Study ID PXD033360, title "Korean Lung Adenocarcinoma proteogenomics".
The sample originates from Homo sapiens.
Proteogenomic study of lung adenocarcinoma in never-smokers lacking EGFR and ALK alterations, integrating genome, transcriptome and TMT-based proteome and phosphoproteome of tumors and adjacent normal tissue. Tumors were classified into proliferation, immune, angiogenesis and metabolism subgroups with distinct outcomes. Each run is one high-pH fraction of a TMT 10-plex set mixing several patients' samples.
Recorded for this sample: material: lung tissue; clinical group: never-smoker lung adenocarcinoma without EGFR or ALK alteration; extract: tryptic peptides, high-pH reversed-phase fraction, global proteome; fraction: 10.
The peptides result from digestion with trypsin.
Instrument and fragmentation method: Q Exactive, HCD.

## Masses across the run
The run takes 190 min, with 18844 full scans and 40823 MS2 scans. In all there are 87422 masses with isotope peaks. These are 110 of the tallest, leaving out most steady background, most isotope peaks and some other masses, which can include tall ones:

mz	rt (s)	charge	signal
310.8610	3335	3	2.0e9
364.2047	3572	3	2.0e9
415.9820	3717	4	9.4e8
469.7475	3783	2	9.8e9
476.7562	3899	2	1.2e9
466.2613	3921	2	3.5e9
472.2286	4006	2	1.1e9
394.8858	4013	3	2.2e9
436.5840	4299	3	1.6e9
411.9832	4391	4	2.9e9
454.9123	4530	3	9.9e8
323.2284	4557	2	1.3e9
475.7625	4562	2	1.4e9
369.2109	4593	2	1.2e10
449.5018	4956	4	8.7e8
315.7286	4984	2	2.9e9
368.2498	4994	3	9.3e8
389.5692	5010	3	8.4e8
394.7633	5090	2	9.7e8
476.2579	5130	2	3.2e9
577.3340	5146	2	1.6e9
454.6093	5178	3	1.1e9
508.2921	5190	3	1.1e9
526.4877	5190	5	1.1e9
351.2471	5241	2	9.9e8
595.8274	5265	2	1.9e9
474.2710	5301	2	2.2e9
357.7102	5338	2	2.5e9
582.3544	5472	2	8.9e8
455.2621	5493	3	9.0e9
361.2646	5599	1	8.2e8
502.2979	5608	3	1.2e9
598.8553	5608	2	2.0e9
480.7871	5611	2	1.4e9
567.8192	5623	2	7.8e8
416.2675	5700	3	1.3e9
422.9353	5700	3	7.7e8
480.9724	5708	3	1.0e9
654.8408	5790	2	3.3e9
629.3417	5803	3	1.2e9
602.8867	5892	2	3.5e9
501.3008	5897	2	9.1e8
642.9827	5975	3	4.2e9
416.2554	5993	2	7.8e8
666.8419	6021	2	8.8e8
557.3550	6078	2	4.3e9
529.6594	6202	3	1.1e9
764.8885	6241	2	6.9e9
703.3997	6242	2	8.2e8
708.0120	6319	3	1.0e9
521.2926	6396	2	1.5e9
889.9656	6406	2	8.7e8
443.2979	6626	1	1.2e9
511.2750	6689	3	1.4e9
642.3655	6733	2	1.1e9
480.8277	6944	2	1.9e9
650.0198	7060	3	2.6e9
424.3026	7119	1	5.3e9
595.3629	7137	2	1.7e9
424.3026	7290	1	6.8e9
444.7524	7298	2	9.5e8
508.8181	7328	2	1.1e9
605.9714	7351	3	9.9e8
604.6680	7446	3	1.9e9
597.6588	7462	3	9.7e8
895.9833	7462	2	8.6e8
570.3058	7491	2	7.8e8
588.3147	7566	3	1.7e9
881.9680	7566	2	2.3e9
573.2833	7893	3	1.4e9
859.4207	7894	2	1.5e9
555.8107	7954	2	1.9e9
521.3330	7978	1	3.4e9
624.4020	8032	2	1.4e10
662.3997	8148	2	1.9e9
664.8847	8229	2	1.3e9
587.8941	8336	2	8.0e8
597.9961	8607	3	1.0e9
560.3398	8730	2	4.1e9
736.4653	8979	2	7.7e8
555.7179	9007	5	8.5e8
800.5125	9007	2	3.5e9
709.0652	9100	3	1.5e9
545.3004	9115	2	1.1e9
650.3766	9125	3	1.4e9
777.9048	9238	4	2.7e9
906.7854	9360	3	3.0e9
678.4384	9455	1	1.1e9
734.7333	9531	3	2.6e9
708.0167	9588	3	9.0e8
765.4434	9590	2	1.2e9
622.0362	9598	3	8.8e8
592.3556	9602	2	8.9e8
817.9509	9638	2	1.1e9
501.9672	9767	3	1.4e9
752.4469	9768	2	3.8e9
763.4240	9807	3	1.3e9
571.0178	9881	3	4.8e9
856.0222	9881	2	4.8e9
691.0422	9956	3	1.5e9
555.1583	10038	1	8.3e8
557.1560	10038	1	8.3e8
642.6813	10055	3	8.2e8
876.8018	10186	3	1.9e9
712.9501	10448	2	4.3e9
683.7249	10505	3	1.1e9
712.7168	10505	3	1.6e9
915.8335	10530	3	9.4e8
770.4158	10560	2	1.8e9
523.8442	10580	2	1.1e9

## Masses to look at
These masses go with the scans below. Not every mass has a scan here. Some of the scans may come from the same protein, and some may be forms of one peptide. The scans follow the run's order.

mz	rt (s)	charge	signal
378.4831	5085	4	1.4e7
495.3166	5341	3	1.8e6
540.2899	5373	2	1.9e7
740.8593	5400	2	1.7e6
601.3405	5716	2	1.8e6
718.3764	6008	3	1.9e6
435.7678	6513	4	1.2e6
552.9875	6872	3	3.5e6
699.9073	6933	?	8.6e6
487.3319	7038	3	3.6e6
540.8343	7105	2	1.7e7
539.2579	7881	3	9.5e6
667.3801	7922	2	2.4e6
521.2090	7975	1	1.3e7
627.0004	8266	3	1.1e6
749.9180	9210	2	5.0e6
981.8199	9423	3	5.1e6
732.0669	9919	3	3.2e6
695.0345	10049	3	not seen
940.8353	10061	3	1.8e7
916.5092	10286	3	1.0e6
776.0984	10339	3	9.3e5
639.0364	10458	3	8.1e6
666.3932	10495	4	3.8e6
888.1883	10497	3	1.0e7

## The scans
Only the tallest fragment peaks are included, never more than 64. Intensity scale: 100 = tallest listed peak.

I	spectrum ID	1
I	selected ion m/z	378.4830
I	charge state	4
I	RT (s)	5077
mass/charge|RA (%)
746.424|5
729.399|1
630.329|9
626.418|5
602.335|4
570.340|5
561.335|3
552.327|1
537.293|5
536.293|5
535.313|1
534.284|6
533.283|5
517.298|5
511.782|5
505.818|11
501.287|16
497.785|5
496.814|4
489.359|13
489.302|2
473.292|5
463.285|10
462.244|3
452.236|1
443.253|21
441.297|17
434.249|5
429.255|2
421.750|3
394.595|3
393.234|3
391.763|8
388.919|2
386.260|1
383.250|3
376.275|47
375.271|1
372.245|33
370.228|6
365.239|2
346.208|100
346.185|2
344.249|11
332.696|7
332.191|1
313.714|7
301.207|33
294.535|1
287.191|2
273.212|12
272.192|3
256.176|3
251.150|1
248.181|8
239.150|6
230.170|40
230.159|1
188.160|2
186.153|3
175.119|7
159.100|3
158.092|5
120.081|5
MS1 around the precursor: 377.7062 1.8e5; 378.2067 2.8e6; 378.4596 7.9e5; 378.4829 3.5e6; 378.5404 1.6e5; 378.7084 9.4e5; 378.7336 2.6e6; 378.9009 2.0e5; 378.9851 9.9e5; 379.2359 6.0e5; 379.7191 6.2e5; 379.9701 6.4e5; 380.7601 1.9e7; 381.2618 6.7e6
Best hit: [+229.1629]-AAEEVRHLK[+229.1629]
Certainty: very high, 99%
Ion assignments: [(376.275, "y1"), (489.359, "y2"), (626.418, "y3"), (313.714, "y3 2+"), (391.763, "y4 2+"), (441.297, "y5 2+"), (294.535, "y5 3+"), (505.818, "y6 2+"), (570.340, "y7 2+"), (301.207, "b1"), (372.245, "b2"), (501.287, "b3"), (630.329, "b4"), (729.399, "b5"), (443.253, "b6 2+"), (511.782, "b7 2+"), (383.250, "y4-NH3 2+"), (496.814, "y6-H2O 2+"), (561.335, "y7-H2O 2+"), (434.249, "b6-H2O 2+"), (273.212, "a1"), (344.249, "a2"), (473.292, "a3"), (602.335, "a4"), (251.150, "int(HL)"), (256.176, "int(VR)"), (393.234, "int(VRH)"), (230.170, "cleaved tag")]

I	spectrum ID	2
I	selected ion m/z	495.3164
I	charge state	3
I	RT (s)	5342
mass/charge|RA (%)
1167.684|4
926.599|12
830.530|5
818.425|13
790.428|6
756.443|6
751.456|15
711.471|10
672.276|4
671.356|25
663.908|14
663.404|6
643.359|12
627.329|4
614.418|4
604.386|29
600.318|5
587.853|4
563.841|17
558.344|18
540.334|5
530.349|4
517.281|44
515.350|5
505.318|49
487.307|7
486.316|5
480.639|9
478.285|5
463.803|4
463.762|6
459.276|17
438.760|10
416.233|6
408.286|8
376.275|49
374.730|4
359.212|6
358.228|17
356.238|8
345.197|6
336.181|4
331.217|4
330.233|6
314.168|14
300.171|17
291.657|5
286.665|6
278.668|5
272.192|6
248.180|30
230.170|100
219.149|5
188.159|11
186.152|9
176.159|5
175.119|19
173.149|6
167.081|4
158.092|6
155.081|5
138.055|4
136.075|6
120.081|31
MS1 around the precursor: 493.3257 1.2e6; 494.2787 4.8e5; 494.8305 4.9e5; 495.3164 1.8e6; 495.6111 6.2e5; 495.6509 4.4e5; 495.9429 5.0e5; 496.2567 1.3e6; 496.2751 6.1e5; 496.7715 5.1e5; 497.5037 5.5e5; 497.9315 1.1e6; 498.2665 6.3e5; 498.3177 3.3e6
Best hit: [+229.1629]-QTVPTPVRK[+229.1629]
Certainty: moderate, 75%
Other candidates: other [very low, 25%]
Ion assignments: [(376.275, "y1"), (926.599, "y6"), (463.803, "y6 2+"), (358.228, "b1"), (459.276, "b2"), (558.344, "b3"), (756.443, "b5"), (515.350, "y2-NH3"), (614.418, "y3-NH3"), (711.471, "y4-NH3"), (356.238, "y4-NH3 2+"), (540.334, "b3-H2O"), (330.233, "a1"), (530.349, "a3"), (230.170, "cleaved tag")]

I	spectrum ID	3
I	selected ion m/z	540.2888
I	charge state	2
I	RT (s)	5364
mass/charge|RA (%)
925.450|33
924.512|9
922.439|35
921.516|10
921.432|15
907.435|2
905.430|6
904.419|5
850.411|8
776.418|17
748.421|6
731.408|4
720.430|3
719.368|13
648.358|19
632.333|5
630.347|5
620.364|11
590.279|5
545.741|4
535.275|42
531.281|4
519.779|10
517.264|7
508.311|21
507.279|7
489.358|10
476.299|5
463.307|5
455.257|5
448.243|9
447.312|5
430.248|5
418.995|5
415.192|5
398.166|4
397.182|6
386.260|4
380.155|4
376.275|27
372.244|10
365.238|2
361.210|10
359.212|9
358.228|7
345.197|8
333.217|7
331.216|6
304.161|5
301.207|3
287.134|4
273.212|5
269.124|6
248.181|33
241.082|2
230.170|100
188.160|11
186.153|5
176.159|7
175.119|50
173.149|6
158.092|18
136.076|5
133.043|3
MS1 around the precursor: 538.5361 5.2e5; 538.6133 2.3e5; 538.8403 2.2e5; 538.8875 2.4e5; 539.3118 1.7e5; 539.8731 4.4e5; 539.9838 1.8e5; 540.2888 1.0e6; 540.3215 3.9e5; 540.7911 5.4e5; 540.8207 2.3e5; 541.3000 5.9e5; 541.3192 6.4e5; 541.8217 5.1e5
Best hit: [+229.1629]-MSSLQER
Certainty: moderate, 80%
Other candidates: other [very low, 20%]
Ion assignments: [(175.119, "y1"), (304.161, "y2"), (632.333, "y5"), (719.368, "y6"), (361.210, "b1"), (448.243, "b2"), (535.275, "b3"), (648.358, "b4"), (776.418, "b5"), (158.092, "y1-NH3"), (287.134, "y2-NH3"), (415.192, "y3-NH3"), (517.264, "b3-H2O"), (630.347, "b4-H2O"), (333.217, "a1"), (507.279, "a3"), (620.364, "a4"), (748.421, "a5"), (531.281, "parent-H2O 2+"), (230.170, "cleaved tag")]

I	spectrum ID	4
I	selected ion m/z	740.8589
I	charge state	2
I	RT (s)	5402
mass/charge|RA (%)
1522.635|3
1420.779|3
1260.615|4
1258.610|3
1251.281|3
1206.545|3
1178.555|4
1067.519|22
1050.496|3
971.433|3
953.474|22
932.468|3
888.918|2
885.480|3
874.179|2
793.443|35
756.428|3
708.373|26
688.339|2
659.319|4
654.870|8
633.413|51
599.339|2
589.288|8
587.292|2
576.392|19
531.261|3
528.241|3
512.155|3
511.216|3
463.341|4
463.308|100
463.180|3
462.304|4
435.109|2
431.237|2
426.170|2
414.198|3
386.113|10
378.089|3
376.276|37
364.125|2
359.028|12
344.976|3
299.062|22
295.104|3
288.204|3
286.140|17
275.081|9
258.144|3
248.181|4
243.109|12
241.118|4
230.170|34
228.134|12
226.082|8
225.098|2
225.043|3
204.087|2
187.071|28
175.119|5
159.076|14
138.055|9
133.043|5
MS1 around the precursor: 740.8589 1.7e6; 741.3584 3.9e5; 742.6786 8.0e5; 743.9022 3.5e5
Best hit: DAVQNC[+57.0215]C[+57.0215]GISK[+229.1629]
Certainty: very high, 99%
Ion assignments: [(376.276, "y1"), (463.308, "y2"), (576.392, "y3"), (633.413, "y4"), (793.443, "y5"), (953.474, "y6"), (1067.519, "y7"), (187.071, "b2"), (286.140, "b3"), (414.198, "b4"), (528.241, "b5"), (1050.496, "y7-NH3"), (1178.555, "y8-NH3"), (589.288, "y8-H2O 2+"), (511.216, "b5-NH3"), (159.076, "a2"), (258.144, "a3"), (228.134, "int(VQ)"), (243.109, "int(QN)"), (275.081, "int(NC[+57.0215])"), (378.089, "int(C[+57.0215]C[+57.0215]G)"), (435.109, "int(NC[+57.0215]C[+57.0215])"), (133.043, "immonium C(cam)"), (230.170, "cleaved tag")]

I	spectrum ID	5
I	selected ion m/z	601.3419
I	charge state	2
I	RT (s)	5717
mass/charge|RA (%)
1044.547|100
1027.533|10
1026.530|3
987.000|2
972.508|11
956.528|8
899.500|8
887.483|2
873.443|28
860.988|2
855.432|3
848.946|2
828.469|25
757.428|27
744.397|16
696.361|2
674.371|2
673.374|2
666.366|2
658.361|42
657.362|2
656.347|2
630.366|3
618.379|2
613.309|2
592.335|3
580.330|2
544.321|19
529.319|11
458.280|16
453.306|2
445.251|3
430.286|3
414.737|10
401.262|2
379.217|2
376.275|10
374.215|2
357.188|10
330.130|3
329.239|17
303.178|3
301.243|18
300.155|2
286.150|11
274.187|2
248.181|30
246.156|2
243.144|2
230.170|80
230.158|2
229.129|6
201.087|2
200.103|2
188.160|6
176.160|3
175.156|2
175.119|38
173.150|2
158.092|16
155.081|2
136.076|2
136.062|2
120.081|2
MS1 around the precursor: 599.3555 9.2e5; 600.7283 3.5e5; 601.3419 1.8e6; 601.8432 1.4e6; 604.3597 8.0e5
Best hit: [+229.1629]-VEAEVAAGAR
Certainty: very high, 99%
Ion assignments: [(175.119, "y1"), (246.156, "y2"), (303.178, "y3"), (374.215, "y4"), (445.251, "y5"), (544.321, "y6"), (744.397, "y8"), (873.443, "y9"), (329.239, "b1"), (458.280, "b2"), (529.319, "b3"), (658.361, "b4"), (757.428, "b5"), (828.469, "b6"), (899.500, "b7"), (956.528, "b8"), (158.092, "y1-NH3"), (229.129, "y2-NH3"), (286.150, "y3-NH3"), (357.188, "y4-NH3"), (855.432, "y9-H2O"), (301.243, "a1"), (430.286, "a2"), (630.366, "a4"), (592.335, "parent-H2O 2+"), (200.103, "int(AAG)"), (201.087, "int(EA)"), (300.155, "int(AEV)"), (330.130, "int(EAE)"), (230.170, "cleaved tag")]

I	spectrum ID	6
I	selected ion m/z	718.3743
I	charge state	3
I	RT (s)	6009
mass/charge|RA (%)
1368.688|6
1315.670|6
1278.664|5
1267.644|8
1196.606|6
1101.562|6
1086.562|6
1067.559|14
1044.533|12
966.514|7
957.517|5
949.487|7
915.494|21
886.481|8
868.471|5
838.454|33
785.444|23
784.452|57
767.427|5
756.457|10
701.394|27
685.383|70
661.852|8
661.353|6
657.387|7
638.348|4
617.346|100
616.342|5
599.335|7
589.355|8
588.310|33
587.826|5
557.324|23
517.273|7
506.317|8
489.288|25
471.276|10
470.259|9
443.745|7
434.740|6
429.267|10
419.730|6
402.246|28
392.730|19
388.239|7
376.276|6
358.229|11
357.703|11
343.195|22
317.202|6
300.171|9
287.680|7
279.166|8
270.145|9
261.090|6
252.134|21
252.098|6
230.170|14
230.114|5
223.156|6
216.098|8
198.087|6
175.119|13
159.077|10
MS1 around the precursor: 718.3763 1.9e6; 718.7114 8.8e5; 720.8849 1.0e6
Best hit: [+229.1629]-SATQPATAETQHIADQVR
Certainty: very high, 99%
Ion assignments: [(175.119, "y1"), (402.246, "y3"), (517.273, "y4"), (588.310, "y5"), (701.394, "y6"), (838.454, "y7"), (419.730, "y7 2+"), (966.514, "y8"), (1067.559, "y9"), (1196.606, "y10"), (1267.644, "y11"), (1368.688, "y12"), (317.202, "b1"), (388.239, "b2"), (489.288, "b3"), (617.346, "b4"), (886.481, "b7"), (957.517, "b8"), (1086.562, "b9"), (1315.670, "b11"), (949.487, "y8-NH3"), (471.276, "b3-H2O"), (599.335, "b4-H2O"), (767.427, "b6-H2O"), (868.471, "b7-H2O"), (589.355, "a4"), (230.114, "int(TQ)"), (252.134, "int(PAT-H2O)"), (270.145, "int(PAT)"), (230.170, "cleaved tag")]

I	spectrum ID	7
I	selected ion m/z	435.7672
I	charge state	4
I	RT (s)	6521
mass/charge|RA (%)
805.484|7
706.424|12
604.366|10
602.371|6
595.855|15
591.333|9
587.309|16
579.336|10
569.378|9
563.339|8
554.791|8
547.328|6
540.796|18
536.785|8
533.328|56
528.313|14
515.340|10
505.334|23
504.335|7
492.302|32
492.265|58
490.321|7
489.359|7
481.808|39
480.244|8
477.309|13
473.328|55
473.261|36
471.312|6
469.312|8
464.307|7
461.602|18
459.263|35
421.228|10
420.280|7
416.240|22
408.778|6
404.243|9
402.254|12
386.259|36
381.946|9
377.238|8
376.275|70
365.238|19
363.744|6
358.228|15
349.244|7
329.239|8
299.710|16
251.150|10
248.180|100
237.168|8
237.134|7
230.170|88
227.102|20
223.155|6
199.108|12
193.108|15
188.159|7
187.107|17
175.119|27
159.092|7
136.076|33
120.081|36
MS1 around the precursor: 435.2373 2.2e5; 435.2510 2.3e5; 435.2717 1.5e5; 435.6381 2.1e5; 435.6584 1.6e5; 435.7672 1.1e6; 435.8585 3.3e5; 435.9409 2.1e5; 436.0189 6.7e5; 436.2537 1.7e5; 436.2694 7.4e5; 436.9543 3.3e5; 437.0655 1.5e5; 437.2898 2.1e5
Best hit: [+229.1629]-VGFPMPRPRPK[+229.1629]
Certainty: moderate, 80%
Other candidates: other [very low, 20%]
Ion assignments: [(376.275, "y1"), (473.328, "y2"), (237.168, "y2 2+"), (363.744, "y4 2+"), (490.321, "y6 2+"), (604.366, "y8 2+"), (329.239, "b1"), (386.259, "b2"), (533.328, "b3"), (481.808, "y6-NH3 2+"), (547.328, "y7-NH3 2+"), (595.855, "y8-NH3 2+"), (505.334, "a3"), (120.081, "immonium F"), (230.170, "cleaved tag")]

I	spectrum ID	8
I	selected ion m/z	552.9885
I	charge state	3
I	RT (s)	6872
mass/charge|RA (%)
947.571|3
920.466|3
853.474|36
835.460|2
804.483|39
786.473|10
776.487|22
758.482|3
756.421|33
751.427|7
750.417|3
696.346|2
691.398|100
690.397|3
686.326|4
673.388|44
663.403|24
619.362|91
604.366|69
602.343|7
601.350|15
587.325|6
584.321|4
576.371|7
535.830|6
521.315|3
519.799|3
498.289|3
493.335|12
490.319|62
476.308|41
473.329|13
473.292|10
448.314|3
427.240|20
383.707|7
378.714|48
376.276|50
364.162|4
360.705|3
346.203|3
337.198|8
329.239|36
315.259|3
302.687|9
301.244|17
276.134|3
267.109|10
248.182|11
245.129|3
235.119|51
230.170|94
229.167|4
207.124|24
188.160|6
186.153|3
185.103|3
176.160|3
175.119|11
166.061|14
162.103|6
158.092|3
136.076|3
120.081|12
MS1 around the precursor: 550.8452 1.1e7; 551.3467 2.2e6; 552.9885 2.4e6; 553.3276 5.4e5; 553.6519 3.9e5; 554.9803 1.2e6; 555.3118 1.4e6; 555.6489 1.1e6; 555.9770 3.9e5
Best hit: [+229.1629]-VFQSLPHENK[+229.1629]
Certainty: very high, 99%
Ion assignments: [(376.276, "y1"), (490.319, "y2"), (619.362, "y3"), (756.421, "y4"), (378.714, "y4 2+"), (853.474, "y5"), (427.240, "y5 2+"), (329.239, "b1"), (476.308, "b2"), (604.366, "b3"), (691.398, "b4"), (804.483, "b5"), (519.799, "b7 2+"), (584.321, "b8 2+"), (473.292, "y2-NH3"), (601.350, "y3-H2O"), (835.460, "y5-H2O"), (673.388, "b4-H2O"), (786.473, "b5-H2O"), (301.244, "a1"), (448.314, "a2"), (576.371, "a3"), (663.403, "a4"), (776.487, "a5"), (207.124, "int(PH-CO)"), (235.119, "int(PH)"), (267.109, "int(HE)"), (276.134, "int(FQ)"), (364.162, "int(PHE)"), (120.081, "immonium F"), (230.170, "cleaved tag")]

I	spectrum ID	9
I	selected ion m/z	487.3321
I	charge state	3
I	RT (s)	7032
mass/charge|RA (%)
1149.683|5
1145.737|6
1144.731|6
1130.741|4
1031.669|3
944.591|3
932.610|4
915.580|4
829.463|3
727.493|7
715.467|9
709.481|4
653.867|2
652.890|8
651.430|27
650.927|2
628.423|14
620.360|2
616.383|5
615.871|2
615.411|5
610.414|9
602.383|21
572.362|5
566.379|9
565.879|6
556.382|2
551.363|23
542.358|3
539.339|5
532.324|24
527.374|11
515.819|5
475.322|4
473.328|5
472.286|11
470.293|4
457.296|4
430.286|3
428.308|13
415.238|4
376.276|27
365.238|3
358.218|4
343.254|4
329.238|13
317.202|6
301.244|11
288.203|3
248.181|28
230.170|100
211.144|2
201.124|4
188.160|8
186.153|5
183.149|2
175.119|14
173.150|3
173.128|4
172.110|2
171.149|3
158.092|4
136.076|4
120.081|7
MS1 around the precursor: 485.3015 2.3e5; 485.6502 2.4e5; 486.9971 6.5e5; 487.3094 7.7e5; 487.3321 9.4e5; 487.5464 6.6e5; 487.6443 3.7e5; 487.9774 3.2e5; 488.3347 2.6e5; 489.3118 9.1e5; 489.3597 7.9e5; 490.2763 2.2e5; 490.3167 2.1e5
Best hit: [+229.1629]-VVVTVISRK[+229.1629] via the M+1 peak
Certainty: very high, 99%
Ion assignments: [(376.276, "y1"), (932.610, "y6"), (1031.669, "y7"), (1130.741, "y8"), (565.879, "y8 2+"), (329.238, "b1"), (428.308, "b2"), (527.374, "b3"), (628.423, "b4"), (727.493, "b5"), (542.358, "b8 2+"), (602.383, "y3-NH3"), (715.467, "y4-NH3"), (915.580, "y6-NH3"), (610.414, "b4-H2O"), (709.481, "b5-H2O"), (301.244, "a1"), (230.170, "cleaved tag"), (566.379, "y8 2+ isotope")]

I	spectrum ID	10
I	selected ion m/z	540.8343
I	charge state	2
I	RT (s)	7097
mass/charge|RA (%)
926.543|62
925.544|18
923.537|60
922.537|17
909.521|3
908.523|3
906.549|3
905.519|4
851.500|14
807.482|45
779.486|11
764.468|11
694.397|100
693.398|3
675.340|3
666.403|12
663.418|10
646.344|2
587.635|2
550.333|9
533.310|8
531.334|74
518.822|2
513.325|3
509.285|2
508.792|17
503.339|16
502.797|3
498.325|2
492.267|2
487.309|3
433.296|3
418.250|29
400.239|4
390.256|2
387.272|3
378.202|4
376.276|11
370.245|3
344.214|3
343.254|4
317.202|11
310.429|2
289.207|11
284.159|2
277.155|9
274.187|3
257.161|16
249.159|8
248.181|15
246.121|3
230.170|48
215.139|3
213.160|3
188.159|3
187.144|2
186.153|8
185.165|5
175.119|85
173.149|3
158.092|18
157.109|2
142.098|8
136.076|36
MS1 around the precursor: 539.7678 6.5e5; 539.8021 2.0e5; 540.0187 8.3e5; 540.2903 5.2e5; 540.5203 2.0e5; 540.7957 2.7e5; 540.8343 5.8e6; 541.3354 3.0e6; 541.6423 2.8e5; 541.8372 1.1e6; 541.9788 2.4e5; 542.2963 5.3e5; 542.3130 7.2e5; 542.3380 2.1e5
Best hit: [+229.1629]-STIYLVR
Certainty: very high, 99%
Ion assignments: [(175.119, "y1"), (274.187, "y2"), (387.272, "y3"), (550.333, "y4"), (663.418, "y5"), (764.468, "y6"), (317.202, "b1"), (418.250, "b2"), (531.334, "b3"), (694.397, "b4"), (807.482, "b5"), (906.549, "b6"), (157.109, "y1-H2O"), (158.092, "y1-NH3"), (257.161, "y2-NH3"), (370.245, "y3-NH3"), (533.310, "y4-NH3"), (400.239, "b2-H2O"), (513.325, "b3-H2O"), (289.207, "a1"), (390.256, "a2"), (503.339, "a3"), (666.403, "a4"), (779.486, "a5"), (185.165, "int(LV-CO)"), (187.144, "int(TI-CO)"), (213.160, "int(LV)"), (215.139, "int(TI)"), (249.159, "int(IY-CO)"), (277.155, "int(IY)"), (378.202, "int(TIY)"), (136.076, "immonium Y"), (230.170, "cleaved tag")]

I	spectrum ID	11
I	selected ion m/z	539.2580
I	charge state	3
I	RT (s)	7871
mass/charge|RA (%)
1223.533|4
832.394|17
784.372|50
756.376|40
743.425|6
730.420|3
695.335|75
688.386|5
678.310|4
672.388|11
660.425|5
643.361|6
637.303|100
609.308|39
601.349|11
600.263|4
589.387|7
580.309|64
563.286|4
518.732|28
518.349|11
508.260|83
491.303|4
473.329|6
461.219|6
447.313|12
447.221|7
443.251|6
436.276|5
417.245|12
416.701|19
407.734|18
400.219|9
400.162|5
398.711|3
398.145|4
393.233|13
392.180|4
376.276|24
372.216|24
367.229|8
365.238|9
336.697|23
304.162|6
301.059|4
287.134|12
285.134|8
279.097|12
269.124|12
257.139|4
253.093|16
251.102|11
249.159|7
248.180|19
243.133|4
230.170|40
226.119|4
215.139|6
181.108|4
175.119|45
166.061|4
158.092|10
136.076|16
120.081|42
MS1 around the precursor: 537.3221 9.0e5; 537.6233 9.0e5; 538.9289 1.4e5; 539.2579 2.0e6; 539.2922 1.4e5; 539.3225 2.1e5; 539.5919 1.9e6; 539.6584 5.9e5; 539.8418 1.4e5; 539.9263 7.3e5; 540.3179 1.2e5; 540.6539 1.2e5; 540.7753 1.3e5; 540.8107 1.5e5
Best hit: [+229.1629]-YDEFHDYLER
Certainty: very high, 99%
Ion assignments: [(175.119, "y1"), (304.162, "y2"), (417.245, "y3"), (580.309, "y4"), (695.335, "y5"), (832.394, "y6"), (416.701, "y6 2+"), (1223.533, "y9"), (393.233, "b1"), (508.260, "b2"), (637.303, "b3"), (784.372, "b4"), (461.219, "b5 2+"), (518.732, "b6 2+"), (600.263, "b7 2+"), (158.092, "y1-NH3"), (287.134, "y2-NH3"), (400.219, "y3-NH3"), (563.286, "y4-NH3"), (678.310, "y5-NH3"), (365.238, "a1"), (609.308, "a3"), (756.376, "a4"), (215.139, "int(LE-CO)"), (243.133, "int(LE)"), (251.102, "int(DY-CO)"), (253.093, "int(HD)"), (257.139, "int(FH-CO)"), (279.097, "int(DY)"), (285.134, "int(FH)"), (392.180, "int(DYL)"), (400.162, "int(FHD)"), (120.081, "immonium F"), (136.076, "immonium Y"), (230.170, "cleaved tag")]

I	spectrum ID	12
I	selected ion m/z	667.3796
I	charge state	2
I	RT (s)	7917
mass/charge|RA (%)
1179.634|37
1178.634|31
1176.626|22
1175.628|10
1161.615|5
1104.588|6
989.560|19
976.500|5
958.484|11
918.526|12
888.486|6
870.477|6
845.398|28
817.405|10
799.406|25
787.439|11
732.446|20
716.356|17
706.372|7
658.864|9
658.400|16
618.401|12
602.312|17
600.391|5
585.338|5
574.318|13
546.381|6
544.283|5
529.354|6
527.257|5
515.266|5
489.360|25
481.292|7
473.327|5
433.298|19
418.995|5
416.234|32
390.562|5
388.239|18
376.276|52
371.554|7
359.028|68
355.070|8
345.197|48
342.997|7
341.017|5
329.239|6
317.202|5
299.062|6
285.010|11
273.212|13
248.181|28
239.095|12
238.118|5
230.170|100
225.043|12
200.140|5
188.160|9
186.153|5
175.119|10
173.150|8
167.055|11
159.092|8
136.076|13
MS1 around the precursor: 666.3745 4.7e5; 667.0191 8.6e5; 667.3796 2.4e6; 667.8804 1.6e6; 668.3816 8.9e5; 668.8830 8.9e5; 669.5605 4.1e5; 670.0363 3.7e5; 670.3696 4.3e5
Best hit: [+229.1629]-DAWNELK[+229.1629]
Certainty: very high, 99%
Ion assignments: [(376.276, "y1"), (489.360, "y2"), (618.401, "y3"), (732.446, "y4"), (918.526, "y5"), (989.560, "y6"), (345.197, "b1"), (416.234, "b2"), (602.312, "b3"), (716.356, "b4"), (845.398, "b5"), (958.484, "b6"), (600.391, "y3-H2O"), (317.202, "a1"), (388.239, "a2"), (574.318, "a3"), (817.405, "a5"), (658.864, "parent-NH3 2+"), (159.092, "immonium W"), (230.170, "cleaved tag")]

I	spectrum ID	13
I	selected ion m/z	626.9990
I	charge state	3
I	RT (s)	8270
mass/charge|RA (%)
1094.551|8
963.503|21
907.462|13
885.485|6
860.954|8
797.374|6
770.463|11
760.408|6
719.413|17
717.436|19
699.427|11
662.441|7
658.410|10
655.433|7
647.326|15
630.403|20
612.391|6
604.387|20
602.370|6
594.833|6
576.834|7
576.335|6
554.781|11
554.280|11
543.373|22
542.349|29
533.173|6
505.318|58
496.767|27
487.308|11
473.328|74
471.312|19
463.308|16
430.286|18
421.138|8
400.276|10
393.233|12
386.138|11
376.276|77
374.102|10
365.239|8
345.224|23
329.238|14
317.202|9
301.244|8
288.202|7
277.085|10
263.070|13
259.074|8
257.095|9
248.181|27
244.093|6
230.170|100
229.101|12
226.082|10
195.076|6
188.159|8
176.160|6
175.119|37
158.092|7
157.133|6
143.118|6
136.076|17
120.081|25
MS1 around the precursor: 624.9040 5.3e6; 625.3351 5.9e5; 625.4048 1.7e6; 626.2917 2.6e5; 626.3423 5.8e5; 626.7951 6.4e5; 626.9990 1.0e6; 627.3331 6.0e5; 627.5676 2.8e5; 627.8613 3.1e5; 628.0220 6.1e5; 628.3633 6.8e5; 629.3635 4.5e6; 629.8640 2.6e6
Best hit: [+229.1629]-SILSSMDAENEPK[+229.1629]
Certainty: very high, 99%
Ion assignments: [(376.276, "y1"), (473.328, "y2"), (602.370, "y3"), (317.202, "b1"), (430.286, "b2"), (543.373, "b3"), (630.403, "b4"), (717.436, "b5"), (963.503, "b7"), (612.391, "b4-H2O"), (699.427, "b5-H2O"), (421.138, "int(SSMD)"), (230.170, "cleaved tag")]

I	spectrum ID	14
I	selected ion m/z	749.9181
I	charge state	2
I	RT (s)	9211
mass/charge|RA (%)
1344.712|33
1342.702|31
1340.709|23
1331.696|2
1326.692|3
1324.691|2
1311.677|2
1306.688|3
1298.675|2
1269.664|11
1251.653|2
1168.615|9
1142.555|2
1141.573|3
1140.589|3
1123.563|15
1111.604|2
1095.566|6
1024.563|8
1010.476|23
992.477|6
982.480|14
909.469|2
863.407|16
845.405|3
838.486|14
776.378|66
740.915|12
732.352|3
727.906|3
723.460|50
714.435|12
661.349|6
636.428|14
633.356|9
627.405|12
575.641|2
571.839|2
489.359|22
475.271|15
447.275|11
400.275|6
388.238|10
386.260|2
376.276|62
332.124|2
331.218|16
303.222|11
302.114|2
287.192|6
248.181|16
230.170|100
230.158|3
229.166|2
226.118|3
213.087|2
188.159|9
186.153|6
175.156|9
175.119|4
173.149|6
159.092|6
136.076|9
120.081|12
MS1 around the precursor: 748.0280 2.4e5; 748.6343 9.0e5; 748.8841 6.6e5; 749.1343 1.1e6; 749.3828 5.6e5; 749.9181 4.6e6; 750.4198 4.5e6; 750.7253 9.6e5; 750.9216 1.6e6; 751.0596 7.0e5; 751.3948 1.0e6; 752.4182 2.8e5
Best hit: [+229.1629]-TGSWDSFLK[+229.1629]
Certainty: very high, 99%
Ion assignments: [(376.276, "y1"), (489.359, "y2"), (636.428, "y3"), (723.460, "y4"), (838.486, "y5"), (1024.563, "y6"), (1111.604, "y7"), (1168.615, "y8"), (331.218, "b1"), (388.238, "b2"), (475.271, "b3"), (661.349, "b4"), (776.378, "b5"), (863.407, "b6"), (1010.476, "b7"), (1123.563, "b8"), (845.405, "b6-H2O"), (303.222, "a1"), (447.275, "a3"), (633.356, "a4"), (982.480, "a7"), (1095.566, "a8"), (740.915, "parent-H2O 2+"), (302.114, "int(WD)"), (120.081, "immonium F"), (159.092, "immonium W"), (230.170, "cleaved tag")]

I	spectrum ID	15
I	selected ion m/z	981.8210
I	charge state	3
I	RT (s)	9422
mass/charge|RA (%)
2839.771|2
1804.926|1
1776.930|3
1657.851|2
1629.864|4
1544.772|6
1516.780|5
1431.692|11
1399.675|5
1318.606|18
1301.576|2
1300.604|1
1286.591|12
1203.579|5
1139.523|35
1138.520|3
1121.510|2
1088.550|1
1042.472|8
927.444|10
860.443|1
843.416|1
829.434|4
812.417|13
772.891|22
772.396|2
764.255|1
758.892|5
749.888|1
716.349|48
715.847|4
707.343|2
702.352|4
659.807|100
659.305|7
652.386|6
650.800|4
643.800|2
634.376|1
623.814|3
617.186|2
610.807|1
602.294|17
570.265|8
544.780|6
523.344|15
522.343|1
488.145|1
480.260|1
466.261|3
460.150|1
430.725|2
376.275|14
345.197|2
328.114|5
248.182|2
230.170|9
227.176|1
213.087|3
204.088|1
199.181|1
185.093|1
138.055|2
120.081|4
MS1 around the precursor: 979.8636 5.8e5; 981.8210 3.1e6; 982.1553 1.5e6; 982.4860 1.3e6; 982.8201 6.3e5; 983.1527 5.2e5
Best hit: [+229.1629]-DRTSGNVEDDLIIFPDDC[+57.0215]EFK[+229.1629]
Certainty: very high, 99%
Ion assignments: [(376.275, "y1"), (523.344, "y2"), (652.386, "y3"), (812.417, "y4"), (927.444, "y5"), (1042.472, "y6"), (1139.523, "y7"), (570.265, "y7 2+"), (1286.591, "y8"), (643.800, "y8 2+"), (1399.675, "y9"), (345.197, "b1"), (860.443, "b6"), (430.725, "b6 2+"), (480.260, "b7 2+"), (1088.550, "b8"), (544.780, "b8 2+"), (1203.579, "b9"), (602.294, "b9 2+"), (1318.606, "b10"), (659.807, "b10 2+"), (1431.692, "b11"), (716.349, "b11 2+"), (1544.772, "b12"), (772.891, "b12 2+"), (1657.851, "b13"), (829.434, "b13 2+"), (1804.926, "b14"), (634.376, "y3-H2O"), (1121.510, "y7-H2O"), (843.416, "b6-NH3"), (1300.604, "b10-H2O"), (1301.576, "b10-NH3"), (650.800, "b10-H2O 2+"), (707.343, "b11-H2O 2+"), (1516.780, "a12"), (1629.864, "a13"), (1776.930, "a14"), (185.093, "int(PD-CO)"), (199.181, "int(LI-CO)"), (213.087, "int(PD)"), (227.176, "int(LI)"), (328.114, "int(PDD)"), (488.145, "int(PDDC[+57.0215])"), (617.186, "int(PDDC[+57.0215]E)"), (764.255, "int(PDDC[+57.0215]EF)"), (120.081, "immonium F"), (230.170, "cleaved tag")]

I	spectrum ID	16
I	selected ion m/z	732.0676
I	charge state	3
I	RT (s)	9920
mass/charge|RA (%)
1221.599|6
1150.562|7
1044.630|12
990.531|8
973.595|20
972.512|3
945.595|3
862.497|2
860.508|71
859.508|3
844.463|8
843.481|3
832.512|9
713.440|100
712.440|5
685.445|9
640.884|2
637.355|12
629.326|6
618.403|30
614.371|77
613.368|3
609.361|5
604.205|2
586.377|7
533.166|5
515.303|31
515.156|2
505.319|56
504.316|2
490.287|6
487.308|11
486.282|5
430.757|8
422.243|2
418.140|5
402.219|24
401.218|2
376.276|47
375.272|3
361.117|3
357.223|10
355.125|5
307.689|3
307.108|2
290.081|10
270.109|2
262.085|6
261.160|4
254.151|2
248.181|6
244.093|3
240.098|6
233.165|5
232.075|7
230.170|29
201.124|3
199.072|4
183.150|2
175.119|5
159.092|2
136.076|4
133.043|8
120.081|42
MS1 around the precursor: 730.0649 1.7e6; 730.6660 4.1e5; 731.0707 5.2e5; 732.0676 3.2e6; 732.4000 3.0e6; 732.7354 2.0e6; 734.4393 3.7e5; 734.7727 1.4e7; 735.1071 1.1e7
Best hit: [+229.1629]-GDIVVFLAC[+57.0215]EQDIEK[+229.1629]
Certainty: very high, 99%
Ion assignments: [(376.276, "y1"), (505.319, "y2"), (618.403, "y3"), (990.531, "y6"), (1150.562, "y7"), (1221.599, "y8"), (402.219, "b2"), (515.303, "b3"), (614.371, "b4"), (713.440, "b5"), (860.508, "b6"), (973.595, "b7"), (1044.630, "b8"), (843.481, "y5-H2O"), (844.463, "y5-NH3"), (422.243, "y5-H2O 2+"), (972.512, "y6-H2O"), (487.308, "a3"), (586.377, "a4"), (685.445, "a5"), (832.512, "a6"), (945.595, "a7"), (232.075, "int(AC[+57.0215])"), (233.165, "int(FL-CO)"), (244.093, "int(QD)"), (261.160, "int(FL)"), (262.085, "int(C[+57.0215]E-CO)"), (290.081, "int(C[+57.0215]E)"), (361.117, "int(AC[+57.0215]E)"), (418.140, "int(C[+57.0215]EQ)"), (533.166, "int(C[+57.0215]EQD)"), (120.081, "immonium F"), (133.043, "immonium C(cam)"), (230.170, "cleaved tag")]

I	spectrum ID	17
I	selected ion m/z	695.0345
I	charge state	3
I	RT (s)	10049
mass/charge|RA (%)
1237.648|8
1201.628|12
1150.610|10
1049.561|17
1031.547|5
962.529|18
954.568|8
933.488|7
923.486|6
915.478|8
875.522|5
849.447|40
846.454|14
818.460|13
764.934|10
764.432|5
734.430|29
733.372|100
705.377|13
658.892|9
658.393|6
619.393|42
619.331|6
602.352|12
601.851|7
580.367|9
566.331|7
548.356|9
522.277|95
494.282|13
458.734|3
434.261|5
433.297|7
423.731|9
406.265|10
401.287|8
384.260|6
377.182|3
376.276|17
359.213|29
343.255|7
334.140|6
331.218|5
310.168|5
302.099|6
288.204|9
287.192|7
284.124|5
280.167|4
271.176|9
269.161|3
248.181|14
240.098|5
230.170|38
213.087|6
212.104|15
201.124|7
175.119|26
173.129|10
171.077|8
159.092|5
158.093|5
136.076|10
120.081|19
Best hit: [+229.1629]-EYPNLSTSLDDAFLLR
Certainty: very high, 99%
Ion assignments: [(175.119, "y1"), (288.204, "y2"), (401.287, "y3"), (548.356, "y4"), (619.393, "y5"), (849.447, "y7"), (962.529, "y8"), (1049.561, "y9"), (1150.610, "y10"), (1237.648, "y11"), (359.213, "b1"), (522.277, "b2"), (619.331, "b3"), (733.372, "b4"), (846.454, "b5"), (933.488, "b6"), (158.093, "y1-NH3"), (271.176, "y2-NH3"), (384.260, "y3-NH3"), (1031.547, "y9-H2O"), (915.478, "b6-H2O"), (331.218, "a1"), (494.282, "a2"), (705.377, "a4"), (818.460, "a5"), (173.129, "int(LS-CO)"), (201.124, "int(LS)"), (212.104, "int(PN)"), (302.099, "int(DDA)"), (334.140, "int(DAF)"), (120.081, "immonium F"), (136.076, "immonium Y"), (230.170, "cleaved tag")]

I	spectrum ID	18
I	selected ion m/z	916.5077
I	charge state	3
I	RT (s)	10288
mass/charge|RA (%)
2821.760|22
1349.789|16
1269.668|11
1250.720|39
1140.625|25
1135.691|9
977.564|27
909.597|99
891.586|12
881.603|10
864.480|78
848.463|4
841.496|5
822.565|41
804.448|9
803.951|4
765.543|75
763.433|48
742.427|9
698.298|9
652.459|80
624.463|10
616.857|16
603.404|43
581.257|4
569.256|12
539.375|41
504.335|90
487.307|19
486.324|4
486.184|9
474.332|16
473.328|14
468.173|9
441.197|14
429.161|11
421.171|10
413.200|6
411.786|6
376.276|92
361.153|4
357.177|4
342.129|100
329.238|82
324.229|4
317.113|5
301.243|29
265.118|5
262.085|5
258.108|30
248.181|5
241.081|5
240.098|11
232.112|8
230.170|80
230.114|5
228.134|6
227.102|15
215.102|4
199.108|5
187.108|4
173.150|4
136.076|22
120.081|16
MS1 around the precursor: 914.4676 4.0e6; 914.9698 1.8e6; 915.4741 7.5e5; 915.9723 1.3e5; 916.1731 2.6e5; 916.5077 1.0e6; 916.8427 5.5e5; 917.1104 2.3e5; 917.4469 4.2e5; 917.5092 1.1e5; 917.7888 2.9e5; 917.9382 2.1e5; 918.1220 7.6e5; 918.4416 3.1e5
Best hit: [+229.1629]-VPLILGSPEDVQEYLTC[+57.0215]VQK[+229.1629] via the M+1 peak
Certainty: very high, 99%
Ion assignments: [(376.276, "y1"), (504.335, "y2"), (603.404, "y3"), (763.433, "y4"), (864.480, "y5"), (977.564, "y6"), (1140.625, "y7"), (1269.668, "y8"), (329.238, "b1"), (539.375, "b3"), (652.459, "b4"), (765.543, "b5"), (822.565, "b6"), (909.597, "b7"), (1135.691, "b9"), (1250.720, "b10"), (1349.789, "b11"), (486.324, "y2-H2O"), (487.307, "y2-NH3"), (891.586, "b7-H2O"), (301.243, "a1"), (624.463, "a4"), (881.603, "a7"), (187.108, "int(DV-CO)"), (199.108, "int(PE-CO)"), (215.102, "int(DV)"), (227.102, "int(PE)"), (228.134, "int(VQ)"), (230.114, "int(QE-CO)"), (240.098, "int(QE-H2O)"), (258.108, "int(QE)"), (262.085, "int(TC[+57.0215])"), (324.229, "int(PLI)"), (342.129, "int(PED)"), (357.177, "int(VQE)"), (361.153, "int(TC[+57.0215]V)"), (421.171, "int(QEY)"), (429.161, "int(SPED)"), (441.197, "int(PEDV)"), (569.256, "int(PEDVQ)"), (698.298, "int(PEDVQE)"), (136.076, "immonium Y"), (230.170, "cleaved tag")]

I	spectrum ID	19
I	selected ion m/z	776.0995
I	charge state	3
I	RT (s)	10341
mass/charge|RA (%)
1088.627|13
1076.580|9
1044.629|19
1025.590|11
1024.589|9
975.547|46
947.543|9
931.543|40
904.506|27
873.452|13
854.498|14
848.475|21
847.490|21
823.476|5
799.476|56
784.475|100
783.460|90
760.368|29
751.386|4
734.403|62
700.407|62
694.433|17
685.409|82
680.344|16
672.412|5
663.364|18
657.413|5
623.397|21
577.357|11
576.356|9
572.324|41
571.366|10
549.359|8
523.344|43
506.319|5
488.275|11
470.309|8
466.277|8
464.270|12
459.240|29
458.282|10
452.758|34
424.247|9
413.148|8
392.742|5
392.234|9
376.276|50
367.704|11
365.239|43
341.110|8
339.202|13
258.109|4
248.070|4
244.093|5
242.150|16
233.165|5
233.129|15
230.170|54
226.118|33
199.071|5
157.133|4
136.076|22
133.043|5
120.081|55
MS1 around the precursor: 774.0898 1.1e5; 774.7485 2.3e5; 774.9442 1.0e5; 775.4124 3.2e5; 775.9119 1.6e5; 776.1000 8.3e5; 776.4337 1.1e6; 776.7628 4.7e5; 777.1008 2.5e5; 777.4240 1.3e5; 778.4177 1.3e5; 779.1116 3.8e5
Best hit: [+229.1629]-NDLIVFLADQNAPYFK[+229.1629]
Certainty: very high, 99%
Ion assignments: [(376.276, "y1"), (523.344, "y2"), (783.460, "y4"), (392.234, "y4 2+"), (854.498, "y5"), (459.240, "b2"), (572.324, "b3"), (685.409, "b4"), (784.475, "b5"), (931.543, "b6"), (1044.629, "b7"), (506.319, "y2-NH3"), (657.413, "a4"), (244.093, "int(DQ)"), (120.081, "immonium F"), (136.076, "immonium Y"), (230.170, "cleaved tag")]

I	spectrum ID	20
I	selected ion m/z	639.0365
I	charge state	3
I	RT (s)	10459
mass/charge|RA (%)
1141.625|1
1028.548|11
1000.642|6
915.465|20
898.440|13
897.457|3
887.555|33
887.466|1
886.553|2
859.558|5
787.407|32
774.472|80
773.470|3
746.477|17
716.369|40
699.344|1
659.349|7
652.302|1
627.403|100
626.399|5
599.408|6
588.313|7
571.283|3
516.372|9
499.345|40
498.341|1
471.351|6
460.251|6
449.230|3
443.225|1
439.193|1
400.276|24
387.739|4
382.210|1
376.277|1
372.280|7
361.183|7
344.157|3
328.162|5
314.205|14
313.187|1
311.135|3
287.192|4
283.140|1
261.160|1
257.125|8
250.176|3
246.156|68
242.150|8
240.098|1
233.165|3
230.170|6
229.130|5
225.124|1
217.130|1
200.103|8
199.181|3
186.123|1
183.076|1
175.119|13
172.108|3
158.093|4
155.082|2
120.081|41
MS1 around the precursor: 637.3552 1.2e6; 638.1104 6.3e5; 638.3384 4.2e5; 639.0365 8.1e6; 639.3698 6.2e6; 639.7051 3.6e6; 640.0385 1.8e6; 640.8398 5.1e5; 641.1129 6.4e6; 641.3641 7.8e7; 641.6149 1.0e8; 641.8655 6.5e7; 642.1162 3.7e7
Best hit: [+229.1629]-GLVQFLLQAGAQVDAR
Certainty: very high, 99%
Ion assignments: [(175.119, "y1"), (246.156, "y2"), (361.183, "y3"), (460.251, "y4"), (588.313, "y5"), (659.349, "y6"), (716.369, "y7"), (787.407, "y8"), (915.465, "y9"), (1028.548, "y10"), (1141.625, "y11"), (287.192, "b1"), (400.276, "b2"), (499.345, "b3"), (627.403, "b4"), (774.472, "b5"), (887.555, "b6"), (1000.642, "b7"), (158.093, "y1-NH3"), (229.130, "y2-NH3"), (344.157, "y3-NH3"), (443.225, "y4-NH3"), (571.283, "y5-NH3"), (699.344, "y7-NH3"), (897.457, "y9-H2O"), (898.440, "y9-NH3"), (449.230, "y9-H2O 2+"), (372.280, "a2"), (471.351, "a3"), (599.408, "a4"), (746.477, "a5"), (859.558, "a6"), (172.108, "int(QA-CO)"), (200.103, "int(QA)"), (233.165, "int(FL-CO)"), (242.150, "int(LQ)"), (257.125, "int(QAG)"), (261.160, "int(FL)"), (313.187, "int(LQA)"), (328.162, "int(QAGA)"), (120.081, "immonium F"), (230.170, "cleaved tag")]

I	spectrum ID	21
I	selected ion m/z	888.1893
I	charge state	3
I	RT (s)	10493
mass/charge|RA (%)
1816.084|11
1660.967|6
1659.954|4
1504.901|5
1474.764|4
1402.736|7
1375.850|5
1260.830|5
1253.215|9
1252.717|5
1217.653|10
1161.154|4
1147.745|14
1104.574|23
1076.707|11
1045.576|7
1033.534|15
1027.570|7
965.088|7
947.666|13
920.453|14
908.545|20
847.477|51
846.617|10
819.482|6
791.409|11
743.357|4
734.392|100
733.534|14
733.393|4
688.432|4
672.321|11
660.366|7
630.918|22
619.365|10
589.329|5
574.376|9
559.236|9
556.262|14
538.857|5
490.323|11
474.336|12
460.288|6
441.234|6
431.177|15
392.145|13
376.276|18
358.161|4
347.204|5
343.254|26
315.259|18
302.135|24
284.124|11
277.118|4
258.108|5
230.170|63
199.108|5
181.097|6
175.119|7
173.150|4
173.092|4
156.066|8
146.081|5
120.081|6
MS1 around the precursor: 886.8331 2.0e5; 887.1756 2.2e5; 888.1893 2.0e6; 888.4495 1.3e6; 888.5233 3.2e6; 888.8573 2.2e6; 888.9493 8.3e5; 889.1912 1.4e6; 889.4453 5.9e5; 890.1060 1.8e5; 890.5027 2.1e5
Best hit: [+229.1629]-IFEDIPTLEDLAETLK[+229.1629]K[+229.1629]
Certainty: very high, 99%
Ion assignments: [(376.276, "y1"), (733.534, "y2"), (846.617, "y3"), (947.666, "y4"), (474.336, "y4 2+"), (1076.707, "y5"), (538.857, "y5 2+"), (1147.745, "y6"), (574.376, "y6 2+"), (1260.830, "y7"), (630.918, "y7 2+"), (1375.850, "y8"), (688.432, "y8 2+"), (1504.901, "y9"), (1816.084, "y12"), (908.545, "y12 2+"), (965.088, "y13 2+"), (343.254, "b1"), (490.323, "b2"), (619.365, "b3"), (734.392, "b4"), (847.477, "b5"), (1045.576, "b7"), (1402.736, "b10"), (1027.570, "b7-H2O"), (315.259, "a1"), (819.482, "a5"), (181.097, "int(PT-H2O)"), (199.108, "int(PT)"), (277.118, "int(FE)"), (284.124, "int(AET-H2O)"), (302.135, "int(AET)"), (358.161, "int(EDI)"), (392.145, "int(FED)"), (441.234, "int(PTLE)"), (556.262, "int(PTLED)"), (120.081, "immonium F"), (230.170, "cleaved tag")]

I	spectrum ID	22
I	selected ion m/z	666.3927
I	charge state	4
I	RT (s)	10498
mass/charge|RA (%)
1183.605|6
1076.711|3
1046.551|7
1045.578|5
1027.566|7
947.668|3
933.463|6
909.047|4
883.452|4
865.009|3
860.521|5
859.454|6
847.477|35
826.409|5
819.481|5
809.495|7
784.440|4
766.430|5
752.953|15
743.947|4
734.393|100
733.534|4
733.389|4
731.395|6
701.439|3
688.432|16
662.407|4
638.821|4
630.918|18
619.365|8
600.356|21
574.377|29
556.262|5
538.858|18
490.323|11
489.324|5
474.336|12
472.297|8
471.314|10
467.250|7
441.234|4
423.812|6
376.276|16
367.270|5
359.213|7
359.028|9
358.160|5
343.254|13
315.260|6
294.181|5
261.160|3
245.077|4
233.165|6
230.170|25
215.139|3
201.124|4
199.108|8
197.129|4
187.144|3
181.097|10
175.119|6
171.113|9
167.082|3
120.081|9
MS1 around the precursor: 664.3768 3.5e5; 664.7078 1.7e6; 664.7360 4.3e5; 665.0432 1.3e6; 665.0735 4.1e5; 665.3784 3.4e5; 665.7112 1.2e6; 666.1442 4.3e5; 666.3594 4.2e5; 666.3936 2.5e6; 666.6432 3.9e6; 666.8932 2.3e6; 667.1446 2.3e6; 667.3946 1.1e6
The same neutral mass as scan 21, at another charge and at about the same time. Recurring here: scan 21's y2, y4, y4 2+, y5, y5 2+, y6 2+, y7 2+ and y8 2+.
Best hit: [+229.1629]-IFEDIPTLEDLAETLK[+229.1629]K[+229.1629]
Certainty: very high, 99%
Ion assignments: [(376.276, "y1"), (733.534, "y2"), (367.270, "y2 2+"), (423.812, "y3 2+"), (947.668, "y4"), (474.336, "y4 2+"), (1076.711, "y5"), (538.858, "y5 2+"), (574.377, "y6 2+"), (630.918, "y7 2+"), (688.432, "y8 2+"), (752.953, "y9 2+"), (809.495, "y10 2+"), (343.254, "b1"), (490.323, "b2"), (619.365, "b3"), (734.393, "b4"), (847.477, "b5"), (1045.578, "b7"), (743.947, "y9-H2O 2+"), (1027.566, "b7-H2O"), (315.260, "a1"), (819.481, "a5"), (171.113, "int(PT-CO)"), (181.097, "int(PT-H2O)"), (187.144, "int(TL-CO)"), (197.129, "int(TL-H2O)"), (199.108, "int(PT)"), (215.139, "int(TL)"), (245.077, "int(ED)"), (358.160, "int(EDI)"), (441.234, "int(PTLE)"), (556.262, "int(PTLED)"), (701.439, "int(ETLK[+229.1629])"), (120.081, "immonium F"), (230.170, "cleaved tag")]

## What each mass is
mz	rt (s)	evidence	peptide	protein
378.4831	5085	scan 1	[+229.1629]-AAEEVRHLK[+229.1629]	DBI
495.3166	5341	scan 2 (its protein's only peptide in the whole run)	[+229.1629]-QTVPTPVRK[+229.1629] (uncertain)	FILIP1, if the peptide is right (rests on one peptide)
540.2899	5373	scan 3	[+229.1629]-MSSLQER (uncertain)	VILL, if the peptide is right
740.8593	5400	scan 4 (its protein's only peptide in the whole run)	DAVQNC[+57.0215]C[+57.0215]GISK[+229.1629]	CILP (rests on one peptide)
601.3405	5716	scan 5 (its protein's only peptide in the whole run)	[+229.1629]-VEAEVAAGAR	PRX (rests on one peptide)
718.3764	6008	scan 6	[+229.1629]-SATQPATAETQHIADQVR	CSTB
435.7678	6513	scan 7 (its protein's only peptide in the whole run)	[+229.1629]-VGFPMPRPRPK[+229.1629] (uncertain)	CLDN23, if the peptide is right (rests on one peptide)
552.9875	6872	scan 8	[+229.1629]-VFQSLPHENK[+229.1629]	CSTB
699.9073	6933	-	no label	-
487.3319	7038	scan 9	[+229.1629]-VVVTVISRK[+229.1629] via the M+1 peak	VILL
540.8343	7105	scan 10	[+229.1629]-STIYLVR	ITFG1
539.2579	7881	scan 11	[+229.1629]-YDEFHDYLER	USP47
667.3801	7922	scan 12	[+229.1629]-DAWNELK[+229.1629]	DBI
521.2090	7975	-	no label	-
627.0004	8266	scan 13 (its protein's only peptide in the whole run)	[+229.1629]-SILSSMDAENEPK[+229.1629]	UBE3B (rests on one peptide)
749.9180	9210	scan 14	[+229.1629]-TGSWDSFLK[+229.1629]	GNB1 (or a close relative)
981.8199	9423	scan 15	[+229.1629]-DRTSGNVEDDLIIFPDDC[+57.0215]EFK[+229.1629]	ADRM1
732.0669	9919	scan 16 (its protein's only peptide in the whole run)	[+229.1629]-GDIVVFLAC[+57.0215]EQDIEK[+229.1629]	DHX32 (rests on one peptide)
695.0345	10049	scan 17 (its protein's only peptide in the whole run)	[+229.1629]-EYPNLSTSLDDAFLLR	TTPAL (rests on one peptide)
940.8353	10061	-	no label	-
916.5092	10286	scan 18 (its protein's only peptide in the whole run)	[+229.1629]-VPLILGSPEDVQEYLTC[+57.0215]VQK[+229.1629] via the M+1 peak	FBP2 (rests on one peptide)
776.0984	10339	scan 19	[+229.1629]-NDLIVFLADQNAPYFK[+229.1629]	ITFG1
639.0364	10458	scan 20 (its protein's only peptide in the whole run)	[+229.1629]-GLVQFLLQAGAQVDAR	NFKBIE (rests on one peptide)
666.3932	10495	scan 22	[+229.1629]-IFEDIPTLEDLAETLK[+229.1629]K[+229.1629]	IFI16
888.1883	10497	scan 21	[+229.1629]-IFEDIPTLEDLAETLK[+229.1629]K[+229.1629]	IFI16

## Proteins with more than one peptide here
- Scans 1 and 12: 2 peptides of Acyl-CoA-binding protein (DBI, P07108). These scans cover residues 9-17 and 57-63 of its 87 residues.
- Scans 6 and 8: 2 peptides of Cystatin-B (CSTB, P04080). These scans cover residues 7-24 and 69-78 of its 98 residues.
- Scans 10 and 19: 2 peptides of T-cell immunomodulatory protein (ITFG1, Q8TB96). These scans cover residues 71-86 and 288-294 of its 612 residues.